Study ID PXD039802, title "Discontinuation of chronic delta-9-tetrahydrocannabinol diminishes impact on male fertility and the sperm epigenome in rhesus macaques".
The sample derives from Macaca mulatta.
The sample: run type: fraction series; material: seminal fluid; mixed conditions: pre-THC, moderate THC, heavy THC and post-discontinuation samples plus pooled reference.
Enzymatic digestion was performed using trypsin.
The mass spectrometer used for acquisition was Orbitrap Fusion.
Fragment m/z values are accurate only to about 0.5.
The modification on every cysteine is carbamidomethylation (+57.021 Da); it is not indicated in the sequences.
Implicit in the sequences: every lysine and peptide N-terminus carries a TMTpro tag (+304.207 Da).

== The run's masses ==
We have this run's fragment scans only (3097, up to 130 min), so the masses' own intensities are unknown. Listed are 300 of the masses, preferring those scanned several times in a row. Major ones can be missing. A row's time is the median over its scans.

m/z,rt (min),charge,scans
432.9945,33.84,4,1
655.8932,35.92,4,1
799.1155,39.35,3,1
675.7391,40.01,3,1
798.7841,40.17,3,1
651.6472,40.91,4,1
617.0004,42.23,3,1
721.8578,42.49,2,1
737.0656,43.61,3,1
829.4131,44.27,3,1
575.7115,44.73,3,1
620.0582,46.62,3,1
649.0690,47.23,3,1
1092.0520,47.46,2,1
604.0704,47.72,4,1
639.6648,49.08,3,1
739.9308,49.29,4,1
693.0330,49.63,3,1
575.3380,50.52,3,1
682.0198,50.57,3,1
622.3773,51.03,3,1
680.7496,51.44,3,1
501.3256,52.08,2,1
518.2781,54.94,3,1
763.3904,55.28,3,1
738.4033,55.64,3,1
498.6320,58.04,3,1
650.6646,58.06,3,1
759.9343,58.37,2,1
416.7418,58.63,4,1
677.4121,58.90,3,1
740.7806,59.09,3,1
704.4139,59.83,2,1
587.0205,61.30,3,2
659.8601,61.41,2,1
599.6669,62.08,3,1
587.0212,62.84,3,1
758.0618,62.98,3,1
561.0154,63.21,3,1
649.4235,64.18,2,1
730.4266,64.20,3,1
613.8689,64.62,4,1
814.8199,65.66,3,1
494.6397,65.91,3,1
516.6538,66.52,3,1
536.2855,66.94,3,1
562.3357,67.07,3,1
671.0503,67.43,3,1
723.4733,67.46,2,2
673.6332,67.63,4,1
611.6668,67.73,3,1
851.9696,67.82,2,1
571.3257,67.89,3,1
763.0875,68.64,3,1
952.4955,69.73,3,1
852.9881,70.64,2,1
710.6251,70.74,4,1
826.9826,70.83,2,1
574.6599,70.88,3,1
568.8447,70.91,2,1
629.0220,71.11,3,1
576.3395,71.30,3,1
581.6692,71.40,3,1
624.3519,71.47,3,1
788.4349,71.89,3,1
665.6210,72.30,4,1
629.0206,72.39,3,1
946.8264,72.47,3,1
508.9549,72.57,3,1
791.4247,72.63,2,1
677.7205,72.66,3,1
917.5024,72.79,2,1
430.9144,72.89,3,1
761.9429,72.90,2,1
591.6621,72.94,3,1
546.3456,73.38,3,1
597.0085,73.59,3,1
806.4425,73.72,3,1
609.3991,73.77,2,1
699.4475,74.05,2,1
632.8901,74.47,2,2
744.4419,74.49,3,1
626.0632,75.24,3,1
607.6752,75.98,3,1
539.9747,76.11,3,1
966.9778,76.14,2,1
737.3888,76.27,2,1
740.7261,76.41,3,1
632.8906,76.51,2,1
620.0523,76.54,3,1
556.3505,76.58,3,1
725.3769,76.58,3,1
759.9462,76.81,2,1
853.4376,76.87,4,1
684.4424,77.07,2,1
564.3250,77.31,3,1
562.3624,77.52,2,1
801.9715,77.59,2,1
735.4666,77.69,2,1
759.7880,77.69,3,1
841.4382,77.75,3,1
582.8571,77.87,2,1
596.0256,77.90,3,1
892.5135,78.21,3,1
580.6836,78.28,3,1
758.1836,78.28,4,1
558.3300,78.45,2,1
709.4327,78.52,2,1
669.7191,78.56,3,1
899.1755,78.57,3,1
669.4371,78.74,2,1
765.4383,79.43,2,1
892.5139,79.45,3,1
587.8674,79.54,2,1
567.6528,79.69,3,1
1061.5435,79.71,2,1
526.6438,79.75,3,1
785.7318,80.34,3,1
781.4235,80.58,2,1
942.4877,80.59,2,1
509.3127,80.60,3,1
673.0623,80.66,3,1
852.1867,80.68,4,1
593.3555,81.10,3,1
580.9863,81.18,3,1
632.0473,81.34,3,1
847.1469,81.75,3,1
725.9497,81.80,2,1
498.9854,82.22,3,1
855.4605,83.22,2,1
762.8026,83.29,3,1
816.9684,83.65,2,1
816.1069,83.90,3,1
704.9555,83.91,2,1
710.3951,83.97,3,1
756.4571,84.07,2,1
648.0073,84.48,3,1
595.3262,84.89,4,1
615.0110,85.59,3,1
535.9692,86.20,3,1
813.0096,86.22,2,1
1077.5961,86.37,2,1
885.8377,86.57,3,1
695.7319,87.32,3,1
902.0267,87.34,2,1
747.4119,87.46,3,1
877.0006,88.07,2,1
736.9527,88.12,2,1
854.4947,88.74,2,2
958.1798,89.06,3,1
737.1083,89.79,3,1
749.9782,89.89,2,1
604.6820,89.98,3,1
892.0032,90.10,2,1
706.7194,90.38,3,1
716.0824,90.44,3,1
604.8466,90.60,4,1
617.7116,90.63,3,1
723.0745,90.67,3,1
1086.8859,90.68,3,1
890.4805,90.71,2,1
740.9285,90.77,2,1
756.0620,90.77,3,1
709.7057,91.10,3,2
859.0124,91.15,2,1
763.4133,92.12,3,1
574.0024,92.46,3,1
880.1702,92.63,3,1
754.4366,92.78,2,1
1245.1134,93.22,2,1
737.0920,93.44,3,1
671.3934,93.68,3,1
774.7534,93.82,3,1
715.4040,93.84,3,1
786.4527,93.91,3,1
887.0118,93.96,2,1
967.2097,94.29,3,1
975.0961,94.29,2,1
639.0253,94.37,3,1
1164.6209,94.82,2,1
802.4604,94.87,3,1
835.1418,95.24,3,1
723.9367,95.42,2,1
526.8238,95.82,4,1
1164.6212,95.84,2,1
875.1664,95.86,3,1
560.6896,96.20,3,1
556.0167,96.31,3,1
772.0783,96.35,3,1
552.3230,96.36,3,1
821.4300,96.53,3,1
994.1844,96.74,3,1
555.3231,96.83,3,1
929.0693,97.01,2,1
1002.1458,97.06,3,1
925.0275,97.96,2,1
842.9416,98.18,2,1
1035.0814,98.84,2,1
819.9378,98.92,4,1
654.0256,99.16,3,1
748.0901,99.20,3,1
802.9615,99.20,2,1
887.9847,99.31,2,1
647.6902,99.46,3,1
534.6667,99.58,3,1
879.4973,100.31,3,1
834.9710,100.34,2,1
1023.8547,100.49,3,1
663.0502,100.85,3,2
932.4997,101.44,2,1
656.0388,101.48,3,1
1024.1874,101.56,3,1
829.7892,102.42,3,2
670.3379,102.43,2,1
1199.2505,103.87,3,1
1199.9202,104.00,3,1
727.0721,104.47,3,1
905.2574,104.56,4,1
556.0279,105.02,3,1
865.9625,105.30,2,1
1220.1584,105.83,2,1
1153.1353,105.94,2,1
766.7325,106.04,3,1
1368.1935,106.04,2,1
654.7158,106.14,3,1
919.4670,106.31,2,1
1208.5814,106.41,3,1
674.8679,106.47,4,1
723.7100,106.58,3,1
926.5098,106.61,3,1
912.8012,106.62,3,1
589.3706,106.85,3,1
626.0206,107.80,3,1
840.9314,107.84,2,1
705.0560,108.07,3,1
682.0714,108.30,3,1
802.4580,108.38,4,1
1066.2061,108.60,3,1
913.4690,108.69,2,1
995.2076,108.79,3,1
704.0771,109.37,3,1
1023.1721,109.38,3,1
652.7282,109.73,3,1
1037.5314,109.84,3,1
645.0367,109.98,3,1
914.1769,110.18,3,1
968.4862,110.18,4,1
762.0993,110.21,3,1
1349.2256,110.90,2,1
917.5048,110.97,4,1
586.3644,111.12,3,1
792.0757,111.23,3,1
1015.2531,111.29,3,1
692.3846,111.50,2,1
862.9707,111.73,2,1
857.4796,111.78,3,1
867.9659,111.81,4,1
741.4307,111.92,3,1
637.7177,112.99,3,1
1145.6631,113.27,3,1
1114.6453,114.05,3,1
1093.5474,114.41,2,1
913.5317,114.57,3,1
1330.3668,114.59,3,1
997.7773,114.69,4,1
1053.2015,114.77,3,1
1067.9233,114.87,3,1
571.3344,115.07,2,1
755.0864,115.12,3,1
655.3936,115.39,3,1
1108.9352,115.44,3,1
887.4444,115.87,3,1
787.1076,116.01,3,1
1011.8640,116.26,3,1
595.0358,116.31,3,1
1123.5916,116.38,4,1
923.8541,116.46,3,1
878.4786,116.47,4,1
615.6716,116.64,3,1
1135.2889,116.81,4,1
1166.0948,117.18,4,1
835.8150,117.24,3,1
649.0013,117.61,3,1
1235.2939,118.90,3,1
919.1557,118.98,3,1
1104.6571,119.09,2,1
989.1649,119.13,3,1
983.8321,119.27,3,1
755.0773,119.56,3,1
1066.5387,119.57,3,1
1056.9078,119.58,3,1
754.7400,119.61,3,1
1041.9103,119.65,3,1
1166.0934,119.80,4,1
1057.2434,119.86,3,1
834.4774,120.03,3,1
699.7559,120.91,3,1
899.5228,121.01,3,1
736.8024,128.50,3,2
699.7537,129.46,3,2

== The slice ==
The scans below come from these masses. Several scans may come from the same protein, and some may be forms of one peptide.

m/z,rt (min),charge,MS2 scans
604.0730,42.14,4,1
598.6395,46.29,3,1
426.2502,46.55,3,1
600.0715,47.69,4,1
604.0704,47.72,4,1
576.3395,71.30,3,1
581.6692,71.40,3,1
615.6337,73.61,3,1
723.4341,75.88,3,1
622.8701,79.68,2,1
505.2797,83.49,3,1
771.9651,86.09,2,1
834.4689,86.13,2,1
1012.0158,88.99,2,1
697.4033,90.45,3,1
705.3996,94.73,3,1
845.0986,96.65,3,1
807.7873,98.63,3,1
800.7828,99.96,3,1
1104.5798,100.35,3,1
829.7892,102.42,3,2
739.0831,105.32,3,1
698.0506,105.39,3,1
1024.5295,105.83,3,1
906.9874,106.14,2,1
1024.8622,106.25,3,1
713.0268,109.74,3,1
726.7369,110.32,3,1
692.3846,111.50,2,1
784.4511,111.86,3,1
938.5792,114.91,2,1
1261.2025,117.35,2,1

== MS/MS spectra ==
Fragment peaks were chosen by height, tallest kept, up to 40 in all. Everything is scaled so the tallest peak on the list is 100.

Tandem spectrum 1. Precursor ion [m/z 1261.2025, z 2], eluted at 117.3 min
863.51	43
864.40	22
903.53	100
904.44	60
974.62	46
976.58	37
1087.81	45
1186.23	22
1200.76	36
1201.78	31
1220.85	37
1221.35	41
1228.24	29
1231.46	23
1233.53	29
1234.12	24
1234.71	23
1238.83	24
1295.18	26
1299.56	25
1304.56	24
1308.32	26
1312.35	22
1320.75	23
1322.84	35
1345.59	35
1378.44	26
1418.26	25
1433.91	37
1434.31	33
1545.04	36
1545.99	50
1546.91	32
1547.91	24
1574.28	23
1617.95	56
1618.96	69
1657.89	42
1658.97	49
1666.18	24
Suggested sequence: LMQADLGGTEILAPLQNIYR picked at isotope +1, fairly high
Protein: von Willebrand factor A domain-containing protein 5A (VWA5A, F6VIM6)
Annotated peaks:
* 863.51 = b5
* 864.40 = b5 isotope
* 903.53 = y7
* 904.44 = y7 isotope
* 974.62 = y8
* 976.58 = b6
* 1087.81 = y9
* 1200.76 = y10
* 1201.78 = y10 isotope
* 1320.75 = b10
* 1433.91 = b11
* 1545.04 = y14
* 1617.95 = b13
* 1618.96 = b13 isotope
* 1657.89 = y15
* 1658.97 = y15 isotope

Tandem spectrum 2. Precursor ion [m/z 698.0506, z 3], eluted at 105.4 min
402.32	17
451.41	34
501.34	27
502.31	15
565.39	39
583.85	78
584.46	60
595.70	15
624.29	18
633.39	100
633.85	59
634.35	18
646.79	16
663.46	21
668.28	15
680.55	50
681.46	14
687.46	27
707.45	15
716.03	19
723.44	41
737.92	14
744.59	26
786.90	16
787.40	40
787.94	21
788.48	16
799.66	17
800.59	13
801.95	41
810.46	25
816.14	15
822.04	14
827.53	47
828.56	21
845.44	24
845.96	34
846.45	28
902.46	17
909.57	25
Suggested sequence: GYVVWQEVFDNK, high
Protein: Beta-hexosaminidase (HEXA, F7GQ07)
Annotated peaks:
* 451.41 = y1
* 565.39 = y2
* 583.85 = b7++
* 624.29 = b3 or b8-H2O++
* 633.39 = b8++
* 663.46 = y3-NH3
* 680.55 = y3
* 681.46 = y3 isotope
* 723.44 = b4
* 810.46 = y4-NH3
* 827.53 = y4
* 828.56 = y4 isotope
* 909.57 = b5

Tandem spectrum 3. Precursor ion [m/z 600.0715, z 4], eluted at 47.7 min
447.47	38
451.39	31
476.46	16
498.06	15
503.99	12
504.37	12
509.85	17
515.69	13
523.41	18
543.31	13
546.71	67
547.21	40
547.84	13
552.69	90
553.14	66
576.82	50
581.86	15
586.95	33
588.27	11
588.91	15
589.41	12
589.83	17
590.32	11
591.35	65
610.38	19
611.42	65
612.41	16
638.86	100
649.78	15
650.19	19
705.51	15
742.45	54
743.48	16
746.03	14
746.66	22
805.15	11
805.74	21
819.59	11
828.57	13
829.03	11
Suggested sequence: GNKHMYSTQMCK, high
Protein: Prostate and testis expressed 4 (PATE4, G7NCX6)
Annotated peaks:
* 447.47 = b6+++
* 451.39 = y1
* 476.46 = b2 or b7+++
* 523.41 = b4++
* 588.91 = b5++
* 611.42 = y2
* 612.41 = y2 isotope
* 742.45 = y3
* 743.48 = y3 isotope
* 828.57 = b9++

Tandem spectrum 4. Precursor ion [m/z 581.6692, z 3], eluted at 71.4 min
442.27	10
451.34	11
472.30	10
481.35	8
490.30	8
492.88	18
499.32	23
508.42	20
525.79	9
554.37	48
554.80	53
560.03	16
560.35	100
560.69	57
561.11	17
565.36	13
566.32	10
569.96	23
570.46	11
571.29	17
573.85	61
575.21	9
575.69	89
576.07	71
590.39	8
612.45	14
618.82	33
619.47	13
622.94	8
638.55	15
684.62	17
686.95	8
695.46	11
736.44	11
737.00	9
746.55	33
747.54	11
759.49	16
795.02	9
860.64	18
Suggested sequence: ISLQHTM[Oxidation]IQVPR, high
Protein: Uncharacterized protein (LOC709999, A0A1D5R6E7)
Annotated peaks:
* 481.35 = y4-H2O
* 492.88 = b6++
* 499.32 = y4
* 575.69 = prec-H2O+++
* 612.45 = y5
* 622.94 = b8++
* 686.95 = b9++
* 736.44 = b10++
* 746.55 = b4
* 747.54 = b4 isotope
* 759.49 = y6

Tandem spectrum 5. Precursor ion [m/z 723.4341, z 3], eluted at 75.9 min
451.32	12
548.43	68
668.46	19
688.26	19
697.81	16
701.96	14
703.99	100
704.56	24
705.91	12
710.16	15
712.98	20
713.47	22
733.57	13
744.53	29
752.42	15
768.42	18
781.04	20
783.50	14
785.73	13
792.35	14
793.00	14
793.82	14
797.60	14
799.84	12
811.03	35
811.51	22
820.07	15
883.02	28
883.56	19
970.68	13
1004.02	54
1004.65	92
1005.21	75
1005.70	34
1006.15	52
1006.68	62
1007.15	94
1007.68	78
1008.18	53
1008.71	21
Suggested sequence: VNWERPQPLPVPK, high
Protein: Lymphocyte antigen 6 complex locus protein G5c (LY6G5C, Q863H0)
Annotated peaks:
* 451.32 = y1
* 548.43 = y2
* 668.46 = y9++
* 712.98 = b9++
* 744.53 = y4
* 811.03 = b11++
* 883.02 = y12++

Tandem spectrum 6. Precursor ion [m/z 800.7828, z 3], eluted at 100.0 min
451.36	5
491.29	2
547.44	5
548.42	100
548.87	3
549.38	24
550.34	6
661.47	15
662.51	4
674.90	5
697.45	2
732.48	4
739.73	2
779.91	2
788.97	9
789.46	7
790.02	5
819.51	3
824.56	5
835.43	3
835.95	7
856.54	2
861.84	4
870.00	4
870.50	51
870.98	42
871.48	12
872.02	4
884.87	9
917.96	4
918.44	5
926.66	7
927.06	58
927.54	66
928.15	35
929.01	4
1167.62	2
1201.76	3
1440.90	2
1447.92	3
Suggested sequence: WSAGLTNSQVDLYIPK, fairly high
Protein: Corticosteroid-binding globulin (SERPINA6, F7F6V9)
Annotated peaks:
* 451.36 = y1
* 491.29 = b1
* 548.42 = y2
* 661.47 = y3
* 662.51 = y3 isotope
* 779.91 = b12-H2O++
* 788.97 = b12++
* 819.51 = b5
* 824.56 = y4
* 870.50 = b13++
* 927.06 = b14++

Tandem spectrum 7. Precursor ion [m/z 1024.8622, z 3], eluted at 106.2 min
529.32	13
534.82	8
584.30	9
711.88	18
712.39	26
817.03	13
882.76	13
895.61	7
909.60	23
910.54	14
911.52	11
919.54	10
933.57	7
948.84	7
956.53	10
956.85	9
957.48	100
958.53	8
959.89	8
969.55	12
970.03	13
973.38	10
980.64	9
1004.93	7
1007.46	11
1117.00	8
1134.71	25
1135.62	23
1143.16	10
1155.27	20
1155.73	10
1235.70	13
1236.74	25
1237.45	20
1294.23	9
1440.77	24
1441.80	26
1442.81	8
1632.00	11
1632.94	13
Suggested sequence: DFCNNLVTTAPLWTPQPPADPGSLR picked at isotope +1, low; or DFCNNLVTTAPLWTPQ[Deamidated]PPADPGSLR, very low
Protein: CD177 molecule (CD177, F7H098), if the peptide is right
Annotated peaks (best match):
* 529.32 = y5
* 534.82 = b6++
* 909.60 = y9
* 910.54 = y9 isotope
* 969.55 = b14++
* 1134.71 = y11
* 1235.70 = y12
* 1440.77 = b10
* 1441.80 = b10 isotope
* 1632.00 = y15
* 1632.94 = b12-H2O

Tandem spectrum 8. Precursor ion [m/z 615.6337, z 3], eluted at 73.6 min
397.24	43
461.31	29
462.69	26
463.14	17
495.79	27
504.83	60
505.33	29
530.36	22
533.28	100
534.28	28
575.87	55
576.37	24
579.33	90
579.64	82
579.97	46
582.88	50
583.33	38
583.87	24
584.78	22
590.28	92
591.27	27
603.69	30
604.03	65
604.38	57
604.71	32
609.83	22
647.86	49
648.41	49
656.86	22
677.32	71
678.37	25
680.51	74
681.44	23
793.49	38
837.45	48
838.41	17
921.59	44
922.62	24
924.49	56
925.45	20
Suggested sequence: LMMLQSCSGPTCR, high
Protein: N-acetylglucosamine-6-sulfatase (GNS, A0A1D5QTV5)
Annotated peaks:
* 461.31 = b5++
* 462.69 = y8++
* 495.79 = b6-H2O++
* 504.83 = b6++
* 533.28 = y4
* 534.28 = y4 isotope
* 575.87 = b7-H2O++
* 583.33 = y10++
* 590.28 = y5
* 591.27 = y5 isotope
* 609.83 = prec-H2O+++
* 647.86 = b9-H2O++
* 656.86 = b9++
* 677.32 = y6
* 678.37 = y6 isotope
* 680.51 = b3
* 681.44 = b3 isotope
* 793.49 = b4
* 837.45 = y7
* 838.41 = y7 isotope
* 921.59 = b5
* 922.62 = b5 isotope
* 924.49 = y8
* 925.45 = y8 isotope

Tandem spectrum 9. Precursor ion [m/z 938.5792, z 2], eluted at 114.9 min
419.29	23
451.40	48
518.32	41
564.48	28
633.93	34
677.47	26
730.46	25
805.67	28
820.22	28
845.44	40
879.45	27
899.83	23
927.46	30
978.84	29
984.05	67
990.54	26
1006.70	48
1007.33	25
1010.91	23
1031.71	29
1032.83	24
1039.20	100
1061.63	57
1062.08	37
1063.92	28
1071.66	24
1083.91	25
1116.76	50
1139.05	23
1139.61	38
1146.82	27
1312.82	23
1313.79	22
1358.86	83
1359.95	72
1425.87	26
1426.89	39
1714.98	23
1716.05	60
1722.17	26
Suggested sequence: NVPDDILQLLK, high
Protein: Dipeptidase 3 (DPEP3, F7G4B9)
Annotated peaks:
* 419.29 = b1
* 451.40 = y1
* 518.32 = b2
* 564.48 = y2
* 677.47 = y3
* 730.46 = b4
* 805.67 = y4
* 845.44 = b5
* 1031.71 = y6
* 1032.83 = y6 isotope
* 1071.66 = b7
* 1146.82 = y7
* 1312.82 = b9
* 1313.79 = b9 isotope
* 1358.86 = y9
* 1359.95 = y9 isotope
* 1425.87 = b10

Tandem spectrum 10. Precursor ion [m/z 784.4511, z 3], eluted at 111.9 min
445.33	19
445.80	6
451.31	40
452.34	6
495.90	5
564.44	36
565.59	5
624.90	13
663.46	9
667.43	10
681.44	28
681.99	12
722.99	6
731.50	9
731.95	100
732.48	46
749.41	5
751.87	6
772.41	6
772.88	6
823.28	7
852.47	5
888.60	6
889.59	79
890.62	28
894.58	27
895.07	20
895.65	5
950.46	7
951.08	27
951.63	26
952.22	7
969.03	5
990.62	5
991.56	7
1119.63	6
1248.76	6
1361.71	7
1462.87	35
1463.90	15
Suggested sequence: VALCNWAELTPEVLK, high
Protein: Rhophilin associated tail protein 1B (ROPN1B, F7HPU8)
Annotated peaks:
* 445.33 = y5++
* 451.31 = y1
* 452.34 = y1 isotope
* 495.90 = y6++
* 564.44 = y2
* 565.59 = y2 isotope
* 624.90 = b8++
* 663.46 = y3
* 681.44 = b9++
* 722.99 = b10-H2O++
* 731.95 = b10++
* 889.59 = y5
* 890.62 = y5 isotope
* 894.58 = b13++
* 951.08 = b14++
* 990.62 = y6
* 1119.63 = b7
* 1248.76 = b8
* 1361.71 = b9
* 1462.87 = b10
* 1463.90 = b10 isotope

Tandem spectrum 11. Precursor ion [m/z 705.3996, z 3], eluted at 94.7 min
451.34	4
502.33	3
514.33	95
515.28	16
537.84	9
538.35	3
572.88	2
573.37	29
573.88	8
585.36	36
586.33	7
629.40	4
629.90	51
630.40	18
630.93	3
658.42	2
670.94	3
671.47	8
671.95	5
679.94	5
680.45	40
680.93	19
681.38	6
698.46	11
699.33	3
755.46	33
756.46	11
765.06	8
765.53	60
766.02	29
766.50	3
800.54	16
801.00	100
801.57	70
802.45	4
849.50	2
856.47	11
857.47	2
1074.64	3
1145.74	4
Suggested sequence: ELQSQIAAITGIAPGGQR, fairly high
Protein: Ubiquitin thioesterase OTU (YOD1, F6XIA9)
Annotated peaks:
* 514.33 = y5
* 515.28 = y5 isotope
* 537.84 = b7++
* 573.37 = b8++
* 585.36 = y6
* 586.33 = y6 isotope
* 629.90 = b9++
* 658.42 = b3-NH3
* 671.47 = b10-H2O++
* 680.45 = b10++ or y7-H2O
* 698.46 = y7
* 699.33 = y7 isotope
* 755.46 = y8
* 756.46 = y8 isotope
* 765.53 = b12++
* 801.00 = b13++
* 849.50 = b14++
* 856.47 = y9
* 857.47 = y9 isotope
* 1074.64 = b7
* 1145.74 = b8

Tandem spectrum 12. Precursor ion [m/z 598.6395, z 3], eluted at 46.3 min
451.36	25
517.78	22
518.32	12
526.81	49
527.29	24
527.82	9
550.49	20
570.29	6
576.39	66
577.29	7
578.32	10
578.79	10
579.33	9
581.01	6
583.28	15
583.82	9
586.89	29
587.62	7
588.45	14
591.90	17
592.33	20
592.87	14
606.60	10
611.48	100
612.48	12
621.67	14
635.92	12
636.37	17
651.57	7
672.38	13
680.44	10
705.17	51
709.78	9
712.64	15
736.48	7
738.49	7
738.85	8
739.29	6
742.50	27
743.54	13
Against scan 3, this peptide measures about 603.36 Da lighter. The peaks in common include scan 3's y1 and y3. Moved by the same mass, divided by the ion's charge: scan 3's b9++ to 526.81 (b6++ here).
Suggested sequence: HMYSTQMCK, fairly high
Protein: Prostate and testis expressed 4 (PATE4, G7NCX6)
Annotated peaks:
* 451.36 = y1
* 526.81 = b6++
* 592.33 = b7++
* 611.48 = y2 or y7++
* 672.38 = b8++
* 736.48 = b3
* 742.50 = y3
* 743.54 = y3 isotope

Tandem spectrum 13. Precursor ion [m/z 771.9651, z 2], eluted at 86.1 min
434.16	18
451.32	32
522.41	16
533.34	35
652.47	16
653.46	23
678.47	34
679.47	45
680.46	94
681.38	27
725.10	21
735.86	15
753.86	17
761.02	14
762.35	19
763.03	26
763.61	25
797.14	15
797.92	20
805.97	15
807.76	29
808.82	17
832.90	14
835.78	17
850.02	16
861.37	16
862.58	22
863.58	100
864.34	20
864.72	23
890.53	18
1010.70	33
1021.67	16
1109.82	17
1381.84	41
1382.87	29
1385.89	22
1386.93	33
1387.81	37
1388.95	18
Suggested sequence: EVFPIMAK, high
Protein: mannose-1-phosphate guanylyltransferase (EGK_11629, G7ML88)
Annotated peaks:
* 434.16 = b1
* 451.32 = y1
* 522.41 = y2
* 533.34 = b2
* 652.47 = a3
* 653.46 = y3
* 680.46 = b3
* 681.38 = b3 isotope
* 763.03 = prec-H2O++
* 862.58 = a5
* 863.58 = y5
* 890.53 = b5
* 1010.70 = y6
* 1021.67 = b6
* 1109.82 = y7

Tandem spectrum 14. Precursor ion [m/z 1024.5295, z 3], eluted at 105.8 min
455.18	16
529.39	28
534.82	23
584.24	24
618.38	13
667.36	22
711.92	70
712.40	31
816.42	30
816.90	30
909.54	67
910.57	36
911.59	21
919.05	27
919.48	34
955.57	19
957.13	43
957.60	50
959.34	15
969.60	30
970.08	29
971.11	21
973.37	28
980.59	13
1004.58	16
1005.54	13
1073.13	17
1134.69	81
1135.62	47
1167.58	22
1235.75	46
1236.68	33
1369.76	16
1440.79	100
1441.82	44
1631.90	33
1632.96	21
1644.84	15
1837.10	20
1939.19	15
Suggested sequence: DFCNNLVTTAPLWTPQPPADPGSLR, fairly high
Protein: CD177 molecule (CD177, F7H098)
Annotated peaks:
* 455.18 = y9++
* 529.39 = y5
* 534.82 = b6++
* 618.38 = y12++
* 816.42 = y15++
* 909.54 = y9
* 910.57 = y9 isotope
* 919.05 = b13++
* 955.57 = b5
* 969.60 = b14++
* 1073.13 = b16-H2O++
* 1134.69 = y11
* 1135.62 = y11 isotope
* 1167.58 = b7
* 1235.75 = y12
* 1236.68 = y12 isotope
* 1369.76 = b9
* 1440.79 = b10
* 1441.82 = b10 isotope
* 1631.90 = y15
* 1632.96 = y15 isotope
* 1837.10 = b13

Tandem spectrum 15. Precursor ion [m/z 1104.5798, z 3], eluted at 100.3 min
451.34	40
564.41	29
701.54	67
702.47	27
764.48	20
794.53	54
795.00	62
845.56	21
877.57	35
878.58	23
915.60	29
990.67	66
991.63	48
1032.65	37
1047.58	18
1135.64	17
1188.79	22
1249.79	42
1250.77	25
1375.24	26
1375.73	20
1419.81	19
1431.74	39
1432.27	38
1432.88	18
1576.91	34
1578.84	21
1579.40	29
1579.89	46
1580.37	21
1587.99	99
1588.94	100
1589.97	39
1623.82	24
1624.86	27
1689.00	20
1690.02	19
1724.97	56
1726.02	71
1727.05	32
Suggested sequence: ELGCLLGSDTCLTPAGSSCITLHIK, high
Protein: Lymphocyte antigen 6 complex locus protein G5c (LY6G5C, Q863H0)
Annotated peaks:
* 451.34 = y1
* 564.41 = y2
* 701.54 = y3
* 702.47 = y3 isotope
* 764.48 = b4
* 794.53 = y12++
* 877.57 = b5
* 878.58 = b5 isotope
* 915.60 = y5
* 990.67 = b6
* 991.63 = b6 isotope
* 1047.58 = b7
* 1188.79 = y7
* 1249.79 = b21++ or b9
* 1419.81 = y10
* 1587.99 = y12
* 1588.94 = y12 isotope
* 1623.82 = b12
* 1624.86 = b12 isotope
* 1689.00 = y13
* 1690.02 = y13 isotope
* 1724.97 = b13
* 1726.02 = b13 isotope

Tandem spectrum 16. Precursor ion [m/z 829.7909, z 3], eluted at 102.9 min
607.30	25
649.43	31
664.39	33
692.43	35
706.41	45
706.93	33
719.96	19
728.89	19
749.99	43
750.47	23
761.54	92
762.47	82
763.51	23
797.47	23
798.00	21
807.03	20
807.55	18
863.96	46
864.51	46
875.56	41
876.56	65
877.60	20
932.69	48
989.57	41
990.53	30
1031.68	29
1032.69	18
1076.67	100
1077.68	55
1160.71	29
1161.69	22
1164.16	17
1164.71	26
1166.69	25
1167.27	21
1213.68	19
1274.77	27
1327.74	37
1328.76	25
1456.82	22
Suggested sequence: LACLIGVEGGHSLDSSLSVLR, high
Protein: Dipeptidase 3 (DPEP3, F7G4B9)
Annotated peaks:
* 607.30 = y11++
* 649.43 = b3
* 664.39 = y13++
* 706.41 = b11++
* 719.96 = y14-H2O++
* 728.89 = y14++
* 749.99 = b12++
* 761.54 = y7
* 797.47 = b13-H2O++
* 863.96 = b14++ or y17++
* 875.56 = b5
* 876.56 = y8
* 877.60 = y8 isotope
* 932.69 = b6
* 989.57 = y9
* 990.53 = y9 isotope
* 1031.68 = b7
* 1032.69 = b7 isotope
* 1076.67 = y10
* 1077.68 = y10 isotope
* 1160.71 = b8
* 1161.69 = b8 isotope
* 1213.68 = y11
* 1274.77 = b10
* 1327.74 = y13
* 1328.76 = y13 isotope
* 1456.82 = y14

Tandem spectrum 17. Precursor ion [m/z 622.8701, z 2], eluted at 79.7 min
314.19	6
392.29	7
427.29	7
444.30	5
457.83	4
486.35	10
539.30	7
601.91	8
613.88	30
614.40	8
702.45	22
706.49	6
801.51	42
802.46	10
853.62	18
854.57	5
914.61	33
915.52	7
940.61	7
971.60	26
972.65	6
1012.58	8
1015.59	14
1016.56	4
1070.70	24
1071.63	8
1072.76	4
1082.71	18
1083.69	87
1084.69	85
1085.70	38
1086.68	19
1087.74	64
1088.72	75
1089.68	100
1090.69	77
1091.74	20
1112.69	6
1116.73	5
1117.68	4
Suggested sequence: SFYVLGVR, high
Protein: Dipeptidase 3 (DPEP3, F7G4B9)
Annotated peaks:
* 314.19 = y3-NH3
* 392.29 = b1
* 444.30 = y4
* 539.30 = b2
* 613.88 = prec-H2O++
* 702.45 = b3
* 706.49 = y6
* 801.51 = b4
* 802.46 = b4 isotope
* 853.62 = y7
* 854.57 = y7 isotope
* 914.61 = b5
* 915.52 = b5 isotope
* 971.60 = b6
* 972.65 = b6 isotope
* 1070.70 = b7
* 1071.63 = b7 isotope

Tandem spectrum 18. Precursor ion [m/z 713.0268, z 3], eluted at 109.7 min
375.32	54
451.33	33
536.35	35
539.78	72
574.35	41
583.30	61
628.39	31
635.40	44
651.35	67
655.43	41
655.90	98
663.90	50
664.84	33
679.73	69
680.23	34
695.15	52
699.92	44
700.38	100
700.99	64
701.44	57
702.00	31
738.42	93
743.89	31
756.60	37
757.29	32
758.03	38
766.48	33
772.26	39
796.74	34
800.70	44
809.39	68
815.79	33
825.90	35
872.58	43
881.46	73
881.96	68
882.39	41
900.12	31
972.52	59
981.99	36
Suggested sequence: LGMMIDLSYASDTLM[Oxidation]R, fairly high
Protein: Dipeptidase 3 (DPEP3, F7G4B9)
Annotated peaks:
* 536.35 = y4
* 583.30 = b8++
* 651.35 = y5
* 700.38 = b10++
* 738.42 = y6
* 743.89 = b11++
* 766.48 = y13++
* 809.39 = y7
* 972.52 = y8
* 981.99 = b15++

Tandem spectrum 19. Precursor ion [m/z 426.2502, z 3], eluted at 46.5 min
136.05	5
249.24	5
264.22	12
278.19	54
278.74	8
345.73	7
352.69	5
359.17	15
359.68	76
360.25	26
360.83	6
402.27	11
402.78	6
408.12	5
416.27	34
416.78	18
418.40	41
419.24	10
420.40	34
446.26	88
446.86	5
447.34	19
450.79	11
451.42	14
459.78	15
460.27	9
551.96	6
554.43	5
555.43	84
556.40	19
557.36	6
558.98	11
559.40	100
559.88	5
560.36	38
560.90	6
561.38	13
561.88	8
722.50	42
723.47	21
Suggested sequence: LHYLSPSR, high
Protein: Epididymal protein 3B (EDDM3B, F7G6N7)
Annotated peaks:
* 136.05 = imm(Y)
* 278.19 = b2++
* 359.17 = y3
* 359.68 = b3++
* 416.27 = b4++
* 418.40 = b1
* 419.24 = b1 isotope
* 420.40 = prec-H2O+++
* 446.26 = y4
* 450.79 = b5-H2O++
* 459.78 = b5++
* 551.96 = b7++
* 555.43 = b2
* 556.40 = b2 isotope
* 559.40 = y5
* 722.50 = y6
* 723.47 = y6 isotope

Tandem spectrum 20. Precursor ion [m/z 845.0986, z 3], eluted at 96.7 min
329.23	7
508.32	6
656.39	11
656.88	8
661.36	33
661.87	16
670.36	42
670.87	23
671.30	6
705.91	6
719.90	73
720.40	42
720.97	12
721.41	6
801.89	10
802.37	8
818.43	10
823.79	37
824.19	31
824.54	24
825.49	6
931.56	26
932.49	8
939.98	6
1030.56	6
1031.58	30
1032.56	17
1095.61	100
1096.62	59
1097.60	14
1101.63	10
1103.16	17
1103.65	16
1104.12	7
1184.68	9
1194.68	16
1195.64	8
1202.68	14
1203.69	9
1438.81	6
Suggested sequence: YSNFDVATHVPLM[Oxidation]FYVPGR, high
Protein: Iduronate 2-sulfatase (IDS, H9FTX2)
Annotated peaks:
* 329.23 = y3
* 661.36 = b9-H2O++
* 670.36 = b9++
* 719.90 = b10++
* 801.89 = y14++
* 931.56 = b5
* 932.49 = b5 isotope
* 1030.56 = b6
* 1095.61 = y9
* 1096.62 = y9 isotope
* 1101.63 = b7
* 1103.16 = b16++
* 1184.68 = b8-H2O
* 1194.68 = y10
* 1195.64 = y10 isotope
* 1202.68 = b8
* 1203.69 = b8 isotope
* 1438.81 = b10

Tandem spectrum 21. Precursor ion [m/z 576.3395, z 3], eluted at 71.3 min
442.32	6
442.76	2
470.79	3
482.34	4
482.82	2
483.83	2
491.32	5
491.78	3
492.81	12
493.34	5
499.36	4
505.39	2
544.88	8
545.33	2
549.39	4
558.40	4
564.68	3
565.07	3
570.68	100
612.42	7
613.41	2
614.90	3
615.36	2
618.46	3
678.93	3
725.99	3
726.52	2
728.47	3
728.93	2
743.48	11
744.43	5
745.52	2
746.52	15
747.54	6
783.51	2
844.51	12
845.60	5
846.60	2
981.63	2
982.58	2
Relative to scan 4, the neutral mass is about 15.99 Da lighter. Recurring here: scan 4's b4, b6++, y4 and y5. Moved by the same mass, divided by the ion's charge: that scan's b8++ to 614.90, b9++ to 678.93, y6 to 743.48.
Suggested sequence: ISLQHTMIQVPR, high
Protein: Uncharacterized protein (LOC709999, A0A1D5R6E7)
Annotated peaks:
* 442.32 = b5++
* 491.32 = y8++
* 492.81 = b6++
* 499.36 = y4
* 505.39 = b2
* 558.40 = b7++
* 570.68 = prec-H2O+++
* 612.42 = y5
* 613.41 = y5 isotope
* 614.90 = b8++
* 618.46 = b3
* 678.93 = b9++
* 743.48 = y6
* 744.43 = y6 isotope
* 746.52 = b4
* 747.54 = b4 isotope
* 844.51 = y7
* 845.60 = y7 isotope
* 981.63 = y8
* 982.58 = y8 isotope

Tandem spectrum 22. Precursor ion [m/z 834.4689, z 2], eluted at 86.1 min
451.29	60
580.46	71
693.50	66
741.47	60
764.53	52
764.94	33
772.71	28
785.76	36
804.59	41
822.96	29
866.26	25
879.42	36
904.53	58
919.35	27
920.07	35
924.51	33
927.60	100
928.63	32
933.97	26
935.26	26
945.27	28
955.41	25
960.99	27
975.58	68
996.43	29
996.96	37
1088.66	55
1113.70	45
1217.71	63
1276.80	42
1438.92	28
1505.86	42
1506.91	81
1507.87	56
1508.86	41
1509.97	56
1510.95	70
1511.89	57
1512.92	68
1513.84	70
Suggested sequence: SYWYALEK, high
Protein: N-acetylglucosamine-6-sulfatase (GNS, A0A1D5QTV5)
Annotated peaks:
* 451.29 = y1
* 580.46 = y2
* 693.50 = y3
* 741.47 = b3
* 764.53 = y4
* 904.53 = b4
* 927.60 = y5
* 928.63 = y5 isotope
* 975.58 = b5
* 1088.66 = b6
* 1113.70 = y6
* 1217.71 = b7
* 1276.80 = y7

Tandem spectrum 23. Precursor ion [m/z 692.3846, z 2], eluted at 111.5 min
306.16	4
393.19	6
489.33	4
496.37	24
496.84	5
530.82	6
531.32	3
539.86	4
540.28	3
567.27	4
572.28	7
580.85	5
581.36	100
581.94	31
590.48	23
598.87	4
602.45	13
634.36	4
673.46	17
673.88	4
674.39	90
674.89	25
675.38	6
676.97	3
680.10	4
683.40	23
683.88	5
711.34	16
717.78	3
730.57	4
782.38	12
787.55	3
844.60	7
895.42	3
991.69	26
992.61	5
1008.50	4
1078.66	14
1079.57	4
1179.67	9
Suggested sequence: ALLAGGGFSTW, high
Protein: Exostosin-2 (EXT2, A0A5F8AQY0)
Annotated peaks:
* 306.16 = y2
* 393.19 = y3
* 489.33 = b2
* 540.28 = y4
* 602.45 = b3
* 673.46 = b4
* 683.40 = prec-H2O++
* 711.34 = y7
* 730.57 = b5
* 782.38 = y8
* 787.55 = b6
* 844.60 = b7
* 895.42 = y9
* 991.69 = b8
* 992.61 = b8 isotope
* 1008.50 = y10
* 1078.66 = b9
* 1079.57 = b9 isotope
* 1179.67 = b10

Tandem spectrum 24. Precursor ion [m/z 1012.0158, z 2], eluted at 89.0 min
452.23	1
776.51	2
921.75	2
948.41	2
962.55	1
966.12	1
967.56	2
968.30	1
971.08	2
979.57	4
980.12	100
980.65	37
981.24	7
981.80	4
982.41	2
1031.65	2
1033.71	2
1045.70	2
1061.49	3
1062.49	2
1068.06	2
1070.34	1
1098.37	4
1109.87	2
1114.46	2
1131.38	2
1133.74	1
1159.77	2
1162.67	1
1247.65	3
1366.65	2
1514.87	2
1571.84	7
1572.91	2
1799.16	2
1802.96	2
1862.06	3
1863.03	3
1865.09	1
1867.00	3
Suggested sequence: M[Oxidation]GPGLSVLSYTYVCR, fairly high
Protein: CD177 molecule (CD177, F7H098)
Annotated peaks:
* 776.51 = b5
* 962.55 = b7
* 1061.49 = y8
* 1062.49 = y8 isotope
* 1162.67 = b9
* 1247.65 = y10
* 1514.87 = y13

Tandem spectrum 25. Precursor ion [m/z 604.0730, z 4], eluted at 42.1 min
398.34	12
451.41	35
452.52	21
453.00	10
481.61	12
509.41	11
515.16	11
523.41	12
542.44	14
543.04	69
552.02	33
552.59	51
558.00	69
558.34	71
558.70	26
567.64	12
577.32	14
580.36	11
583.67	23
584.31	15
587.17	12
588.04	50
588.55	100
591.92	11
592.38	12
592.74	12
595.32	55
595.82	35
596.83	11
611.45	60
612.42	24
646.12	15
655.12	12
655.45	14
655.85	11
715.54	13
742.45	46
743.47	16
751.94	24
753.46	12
Relative to scan 3, this peptide measures about 16.01 Da heavier. The peaks in common include that scan's b4++, y1, y2 and y3.
Suggested sequence: GNKHM[Oxidation]YSTQMCK, fairly high; or GNKHMYSTQM[Oxidation]CK, very low
Protein: Prostate and testis expressed 4 (PATE4, G7NCX6)
Annotated peaks (best match):
* 451.41 = y1
* 523.41 = b4++
* 558.34 = b9+++
* 611.45 = y2
* 612.42 = y2 isotope
* 742.45 = y3
* 743.47 = y3 isotope
* 753.46 = y9++

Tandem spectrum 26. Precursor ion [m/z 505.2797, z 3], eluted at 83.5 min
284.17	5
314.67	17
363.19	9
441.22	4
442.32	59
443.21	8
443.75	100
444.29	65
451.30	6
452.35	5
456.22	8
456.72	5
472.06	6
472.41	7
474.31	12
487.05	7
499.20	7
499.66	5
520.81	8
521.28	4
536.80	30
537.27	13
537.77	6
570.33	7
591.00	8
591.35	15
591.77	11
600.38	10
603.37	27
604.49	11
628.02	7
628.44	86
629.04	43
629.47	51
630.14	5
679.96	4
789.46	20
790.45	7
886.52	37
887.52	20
Suggested sequence: HWPWEVSLR, high
Protein: Peptidase S1 domain-containing protein (EGK_11700, G7MIS8)
Annotated peaks:
* 314.67 = b2++
* 363.19 = b3++
* 442.32 = b1
* 443.21 = b1 isotope
* 443.75 = y7++
* 456.22 = b4++
* 474.31 = y4
* 520.81 = b5++
* 536.80 = y8++
* 570.33 = b6++
* 600.38 = a2
* 603.37 = y5
* 604.49 = y5 isotope
* 628.44 = b2
* 789.46 = y6
* 790.45 = y6 isotope
* 886.52 = y7
* 887.52 = y7 isotope

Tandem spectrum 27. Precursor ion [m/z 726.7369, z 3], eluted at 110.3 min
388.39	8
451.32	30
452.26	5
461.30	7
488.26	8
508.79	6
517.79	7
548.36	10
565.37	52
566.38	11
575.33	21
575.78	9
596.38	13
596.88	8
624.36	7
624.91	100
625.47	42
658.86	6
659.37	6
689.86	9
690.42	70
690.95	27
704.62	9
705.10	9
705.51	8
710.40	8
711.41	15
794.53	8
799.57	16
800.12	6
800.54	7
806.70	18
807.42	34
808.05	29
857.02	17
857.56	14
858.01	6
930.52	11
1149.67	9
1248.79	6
Suggested sequence: SSILDTLDVMAYNK, fairly high
Protein: Beta-hexosaminidase (HEXA, F7GQ07)
Annotated peaks:
* 451.32 = y1
* 452.26 = y1 isotope
* 508.79 = b7-H2O++
* 517.79 = b7++
* 548.36 = y2-NH3
* 565.37 = y2
* 566.38 = y2 isotope
* 575.33 = b8++
* 624.91 = b9++
* 690.42 = b10++
* 710.40 = y3-H2O
* 711.41 = y3-NH3
* 799.57 = y4
* 807.42 = b12++
* 930.52 = y5
* 1149.67 = b8
* 1248.79 = b9

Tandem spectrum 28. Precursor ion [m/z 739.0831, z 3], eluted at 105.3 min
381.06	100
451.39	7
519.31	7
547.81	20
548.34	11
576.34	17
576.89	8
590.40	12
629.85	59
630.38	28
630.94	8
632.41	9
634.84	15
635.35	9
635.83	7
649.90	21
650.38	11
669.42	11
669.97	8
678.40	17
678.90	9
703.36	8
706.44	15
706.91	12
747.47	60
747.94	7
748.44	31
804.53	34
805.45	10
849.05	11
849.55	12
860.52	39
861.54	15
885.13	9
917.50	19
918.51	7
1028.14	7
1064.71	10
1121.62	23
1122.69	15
Suggested sequence: VVEDLPHGFLTLAALCR, high
Protein: Hormone-sensitive lipase (LIPE, F7EWI0)
Annotated peaks:
* 519.31 = y4
* 547.81 = b7++
* 576.34 = b8++
* 590.40 = y5
* 629.85 = y11++
* 632.41 = b3
* 649.90 = b9++
* 669.42 = y12-H2O++
* 678.40 = y12++
* 703.36 = y6
* 706.44 = b10++
* 747.47 = b4
* 747.94 = b11-H2O++
* 804.53 = y7
* 805.45 = y7 isotope
* 849.05 = b13++
* 860.52 = b5
* 861.54 = b5 isotope
* 917.50 = y8
* 918.51 = y8 isotope
* 1064.71 = y9
* 1121.62 = y10
* 1122.69 = y10 isotope

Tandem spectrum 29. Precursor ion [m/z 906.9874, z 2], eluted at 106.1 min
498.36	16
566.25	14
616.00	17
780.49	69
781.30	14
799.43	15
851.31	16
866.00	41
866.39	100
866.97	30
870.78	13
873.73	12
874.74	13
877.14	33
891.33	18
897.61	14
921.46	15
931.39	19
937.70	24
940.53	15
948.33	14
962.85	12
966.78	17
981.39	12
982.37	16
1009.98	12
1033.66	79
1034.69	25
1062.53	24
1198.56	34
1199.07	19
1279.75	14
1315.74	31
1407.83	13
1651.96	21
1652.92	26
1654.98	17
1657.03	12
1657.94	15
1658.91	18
Suggested sequence: TQMDGMSFLPILR, fairly high
Protein: N-acetylglucosamine-6-sulfatase (GNS, A0A1D5QTV5)
Annotated peaks:
* 498.36 = y4
* 780.49 = b4
* 781.30 = b4 isotope
* 940.53 = a6
* 1033.66 = y9
* 1034.69 = y9 isotope
* 1279.75 = y11
* 1315.74 = b9
* 1407.83 = y12

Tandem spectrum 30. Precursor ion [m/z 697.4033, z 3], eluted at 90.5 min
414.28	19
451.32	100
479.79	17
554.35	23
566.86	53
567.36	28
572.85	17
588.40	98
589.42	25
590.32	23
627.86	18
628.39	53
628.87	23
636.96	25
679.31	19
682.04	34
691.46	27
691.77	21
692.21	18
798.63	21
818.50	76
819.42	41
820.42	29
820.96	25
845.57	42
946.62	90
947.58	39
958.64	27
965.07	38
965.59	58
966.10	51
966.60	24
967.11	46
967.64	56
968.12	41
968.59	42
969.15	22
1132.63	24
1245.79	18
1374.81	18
Suggested sequence: ALTLDQWLEQHK, high
Protein: NmrA-like family domain-containing protein 1 (NMRAL1, F7D894)
Annotated peaks:
* 451.32 = y1
* 479.79 = y5++
* 566.86 = b7++
* 572.85 = y6++
* 588.40 = y2
* 589.42 = y2 isotope
* 627.86 = y7-H2O++
* 636.96 = y7++
* 691.46 = prec-H2O+++
* 818.50 = b5
* 819.42 = b5 isotope
* 845.57 = y4
* 946.62 = b6
* 947.58 = b6 isotope
* 958.64 = y5
* 1132.63 = b7
* 1245.79 = b8
* 1374.81 = b9

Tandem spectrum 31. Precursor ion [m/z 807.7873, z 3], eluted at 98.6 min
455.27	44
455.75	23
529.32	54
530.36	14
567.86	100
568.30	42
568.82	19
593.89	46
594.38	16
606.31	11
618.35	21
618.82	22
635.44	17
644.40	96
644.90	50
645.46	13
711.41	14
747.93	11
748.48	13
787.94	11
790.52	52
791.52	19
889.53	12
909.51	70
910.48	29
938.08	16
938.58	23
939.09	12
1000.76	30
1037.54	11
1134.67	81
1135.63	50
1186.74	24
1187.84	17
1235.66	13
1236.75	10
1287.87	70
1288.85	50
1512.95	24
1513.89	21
Against scan 14, this peptide measures about 650.23 Da lighter. The peaks in common include that scan's y5, y9, y9++, y11, y12 and y12++. Shifted by that mass, divided by the ion's charge: scan 14's b10 to 790.52 (b5 here), b13 to 1186.74 (b8 here), b13++ to 593.89 (b8++ here).
Suggested sequence: LVTTAPLWTPQPPADPGSLR, fairly high
Protein: CD177 molecule (CD177, F7H098)
Annotated peaks:
* 455.27 = y9++
* 529.32 = y5
* 530.36 = y5 isotope
* 567.86 = y11++
* 593.89 = b8++
* 618.82 = y12++
* 644.40 = y6
* 711.41 = y13++
* 747.93 = b11-H2O++
* 790.52 = b5
* 791.52 = b5 isotope
* 889.53 = b14++
* 909.51 = y9
* 910.48 = y9 isotope
* 938.08 = b15-H2O++
* 1000.76 = b7
* 1037.54 = y10
* 1134.67 = y11
* 1135.63 = y11 isotope
* 1186.74 = b8
* 1187.84 = b8 isotope
* 1235.66 = y12
* 1236.75 = y12 isotope
* 1287.87 = b9
* 1288.85 = b9 isotope
* 1512.95 = b11
* 1513.89 = b11 isotope

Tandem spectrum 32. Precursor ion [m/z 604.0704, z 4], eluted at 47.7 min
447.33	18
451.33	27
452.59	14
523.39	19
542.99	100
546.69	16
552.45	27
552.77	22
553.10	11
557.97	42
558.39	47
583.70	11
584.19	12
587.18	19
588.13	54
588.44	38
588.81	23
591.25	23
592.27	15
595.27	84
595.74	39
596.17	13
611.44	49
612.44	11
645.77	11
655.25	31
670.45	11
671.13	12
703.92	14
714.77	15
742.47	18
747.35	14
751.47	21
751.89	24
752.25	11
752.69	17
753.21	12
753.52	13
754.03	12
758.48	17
Relative to scan 3, the neutral mass is about 16.00 Da heavier. Recurring here: that scan's y1 and y2. Moved by the same mass: scan 3's y3 to 758.48.
Suggested sequence: GNKHMYSTQM[Oxidation]CK, fairly high
Protein: Prostate and testis expressed 4 (PATE4, G7NCX6)
Annotated peaks:
* 451.33 = y1
* 611.44 = y2
* 612.44 = y2 isotope
* 655.25 = b11+++
* 670.45 = b6++
* 758.48 = y3

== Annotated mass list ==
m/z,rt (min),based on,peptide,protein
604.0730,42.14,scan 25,GNKHM[Oxidation]YSTQMCK (site uncertain),PATE4
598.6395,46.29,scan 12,HMYSTQMCK,PATE4
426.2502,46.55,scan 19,LHYLSPSR,EDDM3B
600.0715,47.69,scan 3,GNKHMYSTQMCK,PATE4
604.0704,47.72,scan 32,GNKHMYSTQM[Oxidation]CK,PATE4
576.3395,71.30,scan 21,ISLQHTMIQVPR,Uncharacterized protein (A0A1D5R6E7)
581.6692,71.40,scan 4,ISLQHTM[Oxidation]IQVPR,Uncharacterized protein (A0A1D5R6E7)
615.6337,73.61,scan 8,LMMLQSCSGPTCR,GNS
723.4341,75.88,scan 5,VNWERPQPLPVPK,LY6G5C
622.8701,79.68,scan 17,SFYVLGVR,DPEP3
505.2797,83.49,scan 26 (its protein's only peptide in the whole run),HWPWEVSLR,Peptidase S1 domain-containing protein (G7MIS8) (rests on one peptide)
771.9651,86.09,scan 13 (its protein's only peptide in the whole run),EVFPIMAK,mannose-1-phosphate guanylyltransferase (G7ML88) (rests on one peptide)
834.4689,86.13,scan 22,SYWYALEK,GNS
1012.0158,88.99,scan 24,M[Oxidation]GPGLSVLSYTYVCR,CD177
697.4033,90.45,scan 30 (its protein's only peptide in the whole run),ALTLDQWLEQHK,NMRAL1 (rests on one peptide)
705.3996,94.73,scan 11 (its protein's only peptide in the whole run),ELQSQIAAITGIAPGGQR,YOD1 (rests on one peptide)
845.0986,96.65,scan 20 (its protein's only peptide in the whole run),YSNFDVATHVPLM[Oxidation]FYVPGR,IDS (rests on one peptide)
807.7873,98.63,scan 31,LVTTAPLWTPQPPADPGSLR,CD177
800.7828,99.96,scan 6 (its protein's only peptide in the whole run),WSAGLTNSQVDLYIPK,SERPINA6 (rests on one peptide)
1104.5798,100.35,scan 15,ELGCLLGSDTCLTPAGSSCITLHIK,LY6G5C
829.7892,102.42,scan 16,LACLIGVEGGHSLDSSLSVLR,DPEP3
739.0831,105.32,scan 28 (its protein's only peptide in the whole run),VVEDLPHGFLTLAALCR,LIPE (rests on one peptide)
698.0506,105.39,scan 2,GYVVWQEVFDNK,HEXA
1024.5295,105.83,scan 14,DFCNNLVTTAPLWTPQPPADPGSLR,CD177
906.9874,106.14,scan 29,TQMDGMSFLPILR,GNS
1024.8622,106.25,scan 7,DFCNNLVTTAPLWTPQPPADPGSLR picked at isotope +1 (only a guess),"CD177, if the peptide is right"
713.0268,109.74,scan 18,LGMMIDLSYASDTLM[Oxidation]R,DPEP3
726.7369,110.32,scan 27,SSILDTLDVMAYNK,HEXA
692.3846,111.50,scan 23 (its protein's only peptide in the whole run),ALLAGGGFSTW,EXT2 (rests on one peptide)
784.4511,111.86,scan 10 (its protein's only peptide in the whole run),VALCNWAELTPEVLK,ROPN1B (rests on one peptide)
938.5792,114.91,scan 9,NVPDDILQLLK,DPEP3
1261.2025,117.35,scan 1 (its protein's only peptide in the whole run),LMQADLGGTEILAPLQNIYR picked at isotope +1,VWA5A (rests on one peptide)

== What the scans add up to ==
- Scans 2 and 27: 2 peptides of Beta-hexosaminidase (HEXA, F7GQ07). These scans cover residues 184-197 and 369-380 of its 554 residues.
- Scans 3, 12, 25 and 32: 2 peptides of Prostate and testis expressed 4 (PATE4, G7NCX6). These scans cover residues 59-70 of its 98 residues.
- Scans 5 and 15: 2 peptides of Lymphocyte antigen 6 complex locus protein G5c (LY6G5C, Q863H0). These scans cover residues 46-58 and 71-95 of its 140 residues.
- Scans 8, 22 and 29: 3 peptides of N-acetylglucosamine-6-sulfatase (GNS, A0A1D5QTV5). These scans cover residues 170-177, 389-401 and 507-519 of its 552 residues.
- Scans 9, 16, 17 and 18: 4 peptides of Dipeptidase 3 (DPEP3, F7G4B9). These scans cover residues 214-242, 286-301 and 327-337 of its 513 residues.
- Scans 14, 24 and 31: 3 peptides of CD177 molecule (CD177, F7H098). These scans cover residues 115-129 and 132-156 of its 424 residues. Scan 7 may belong here too.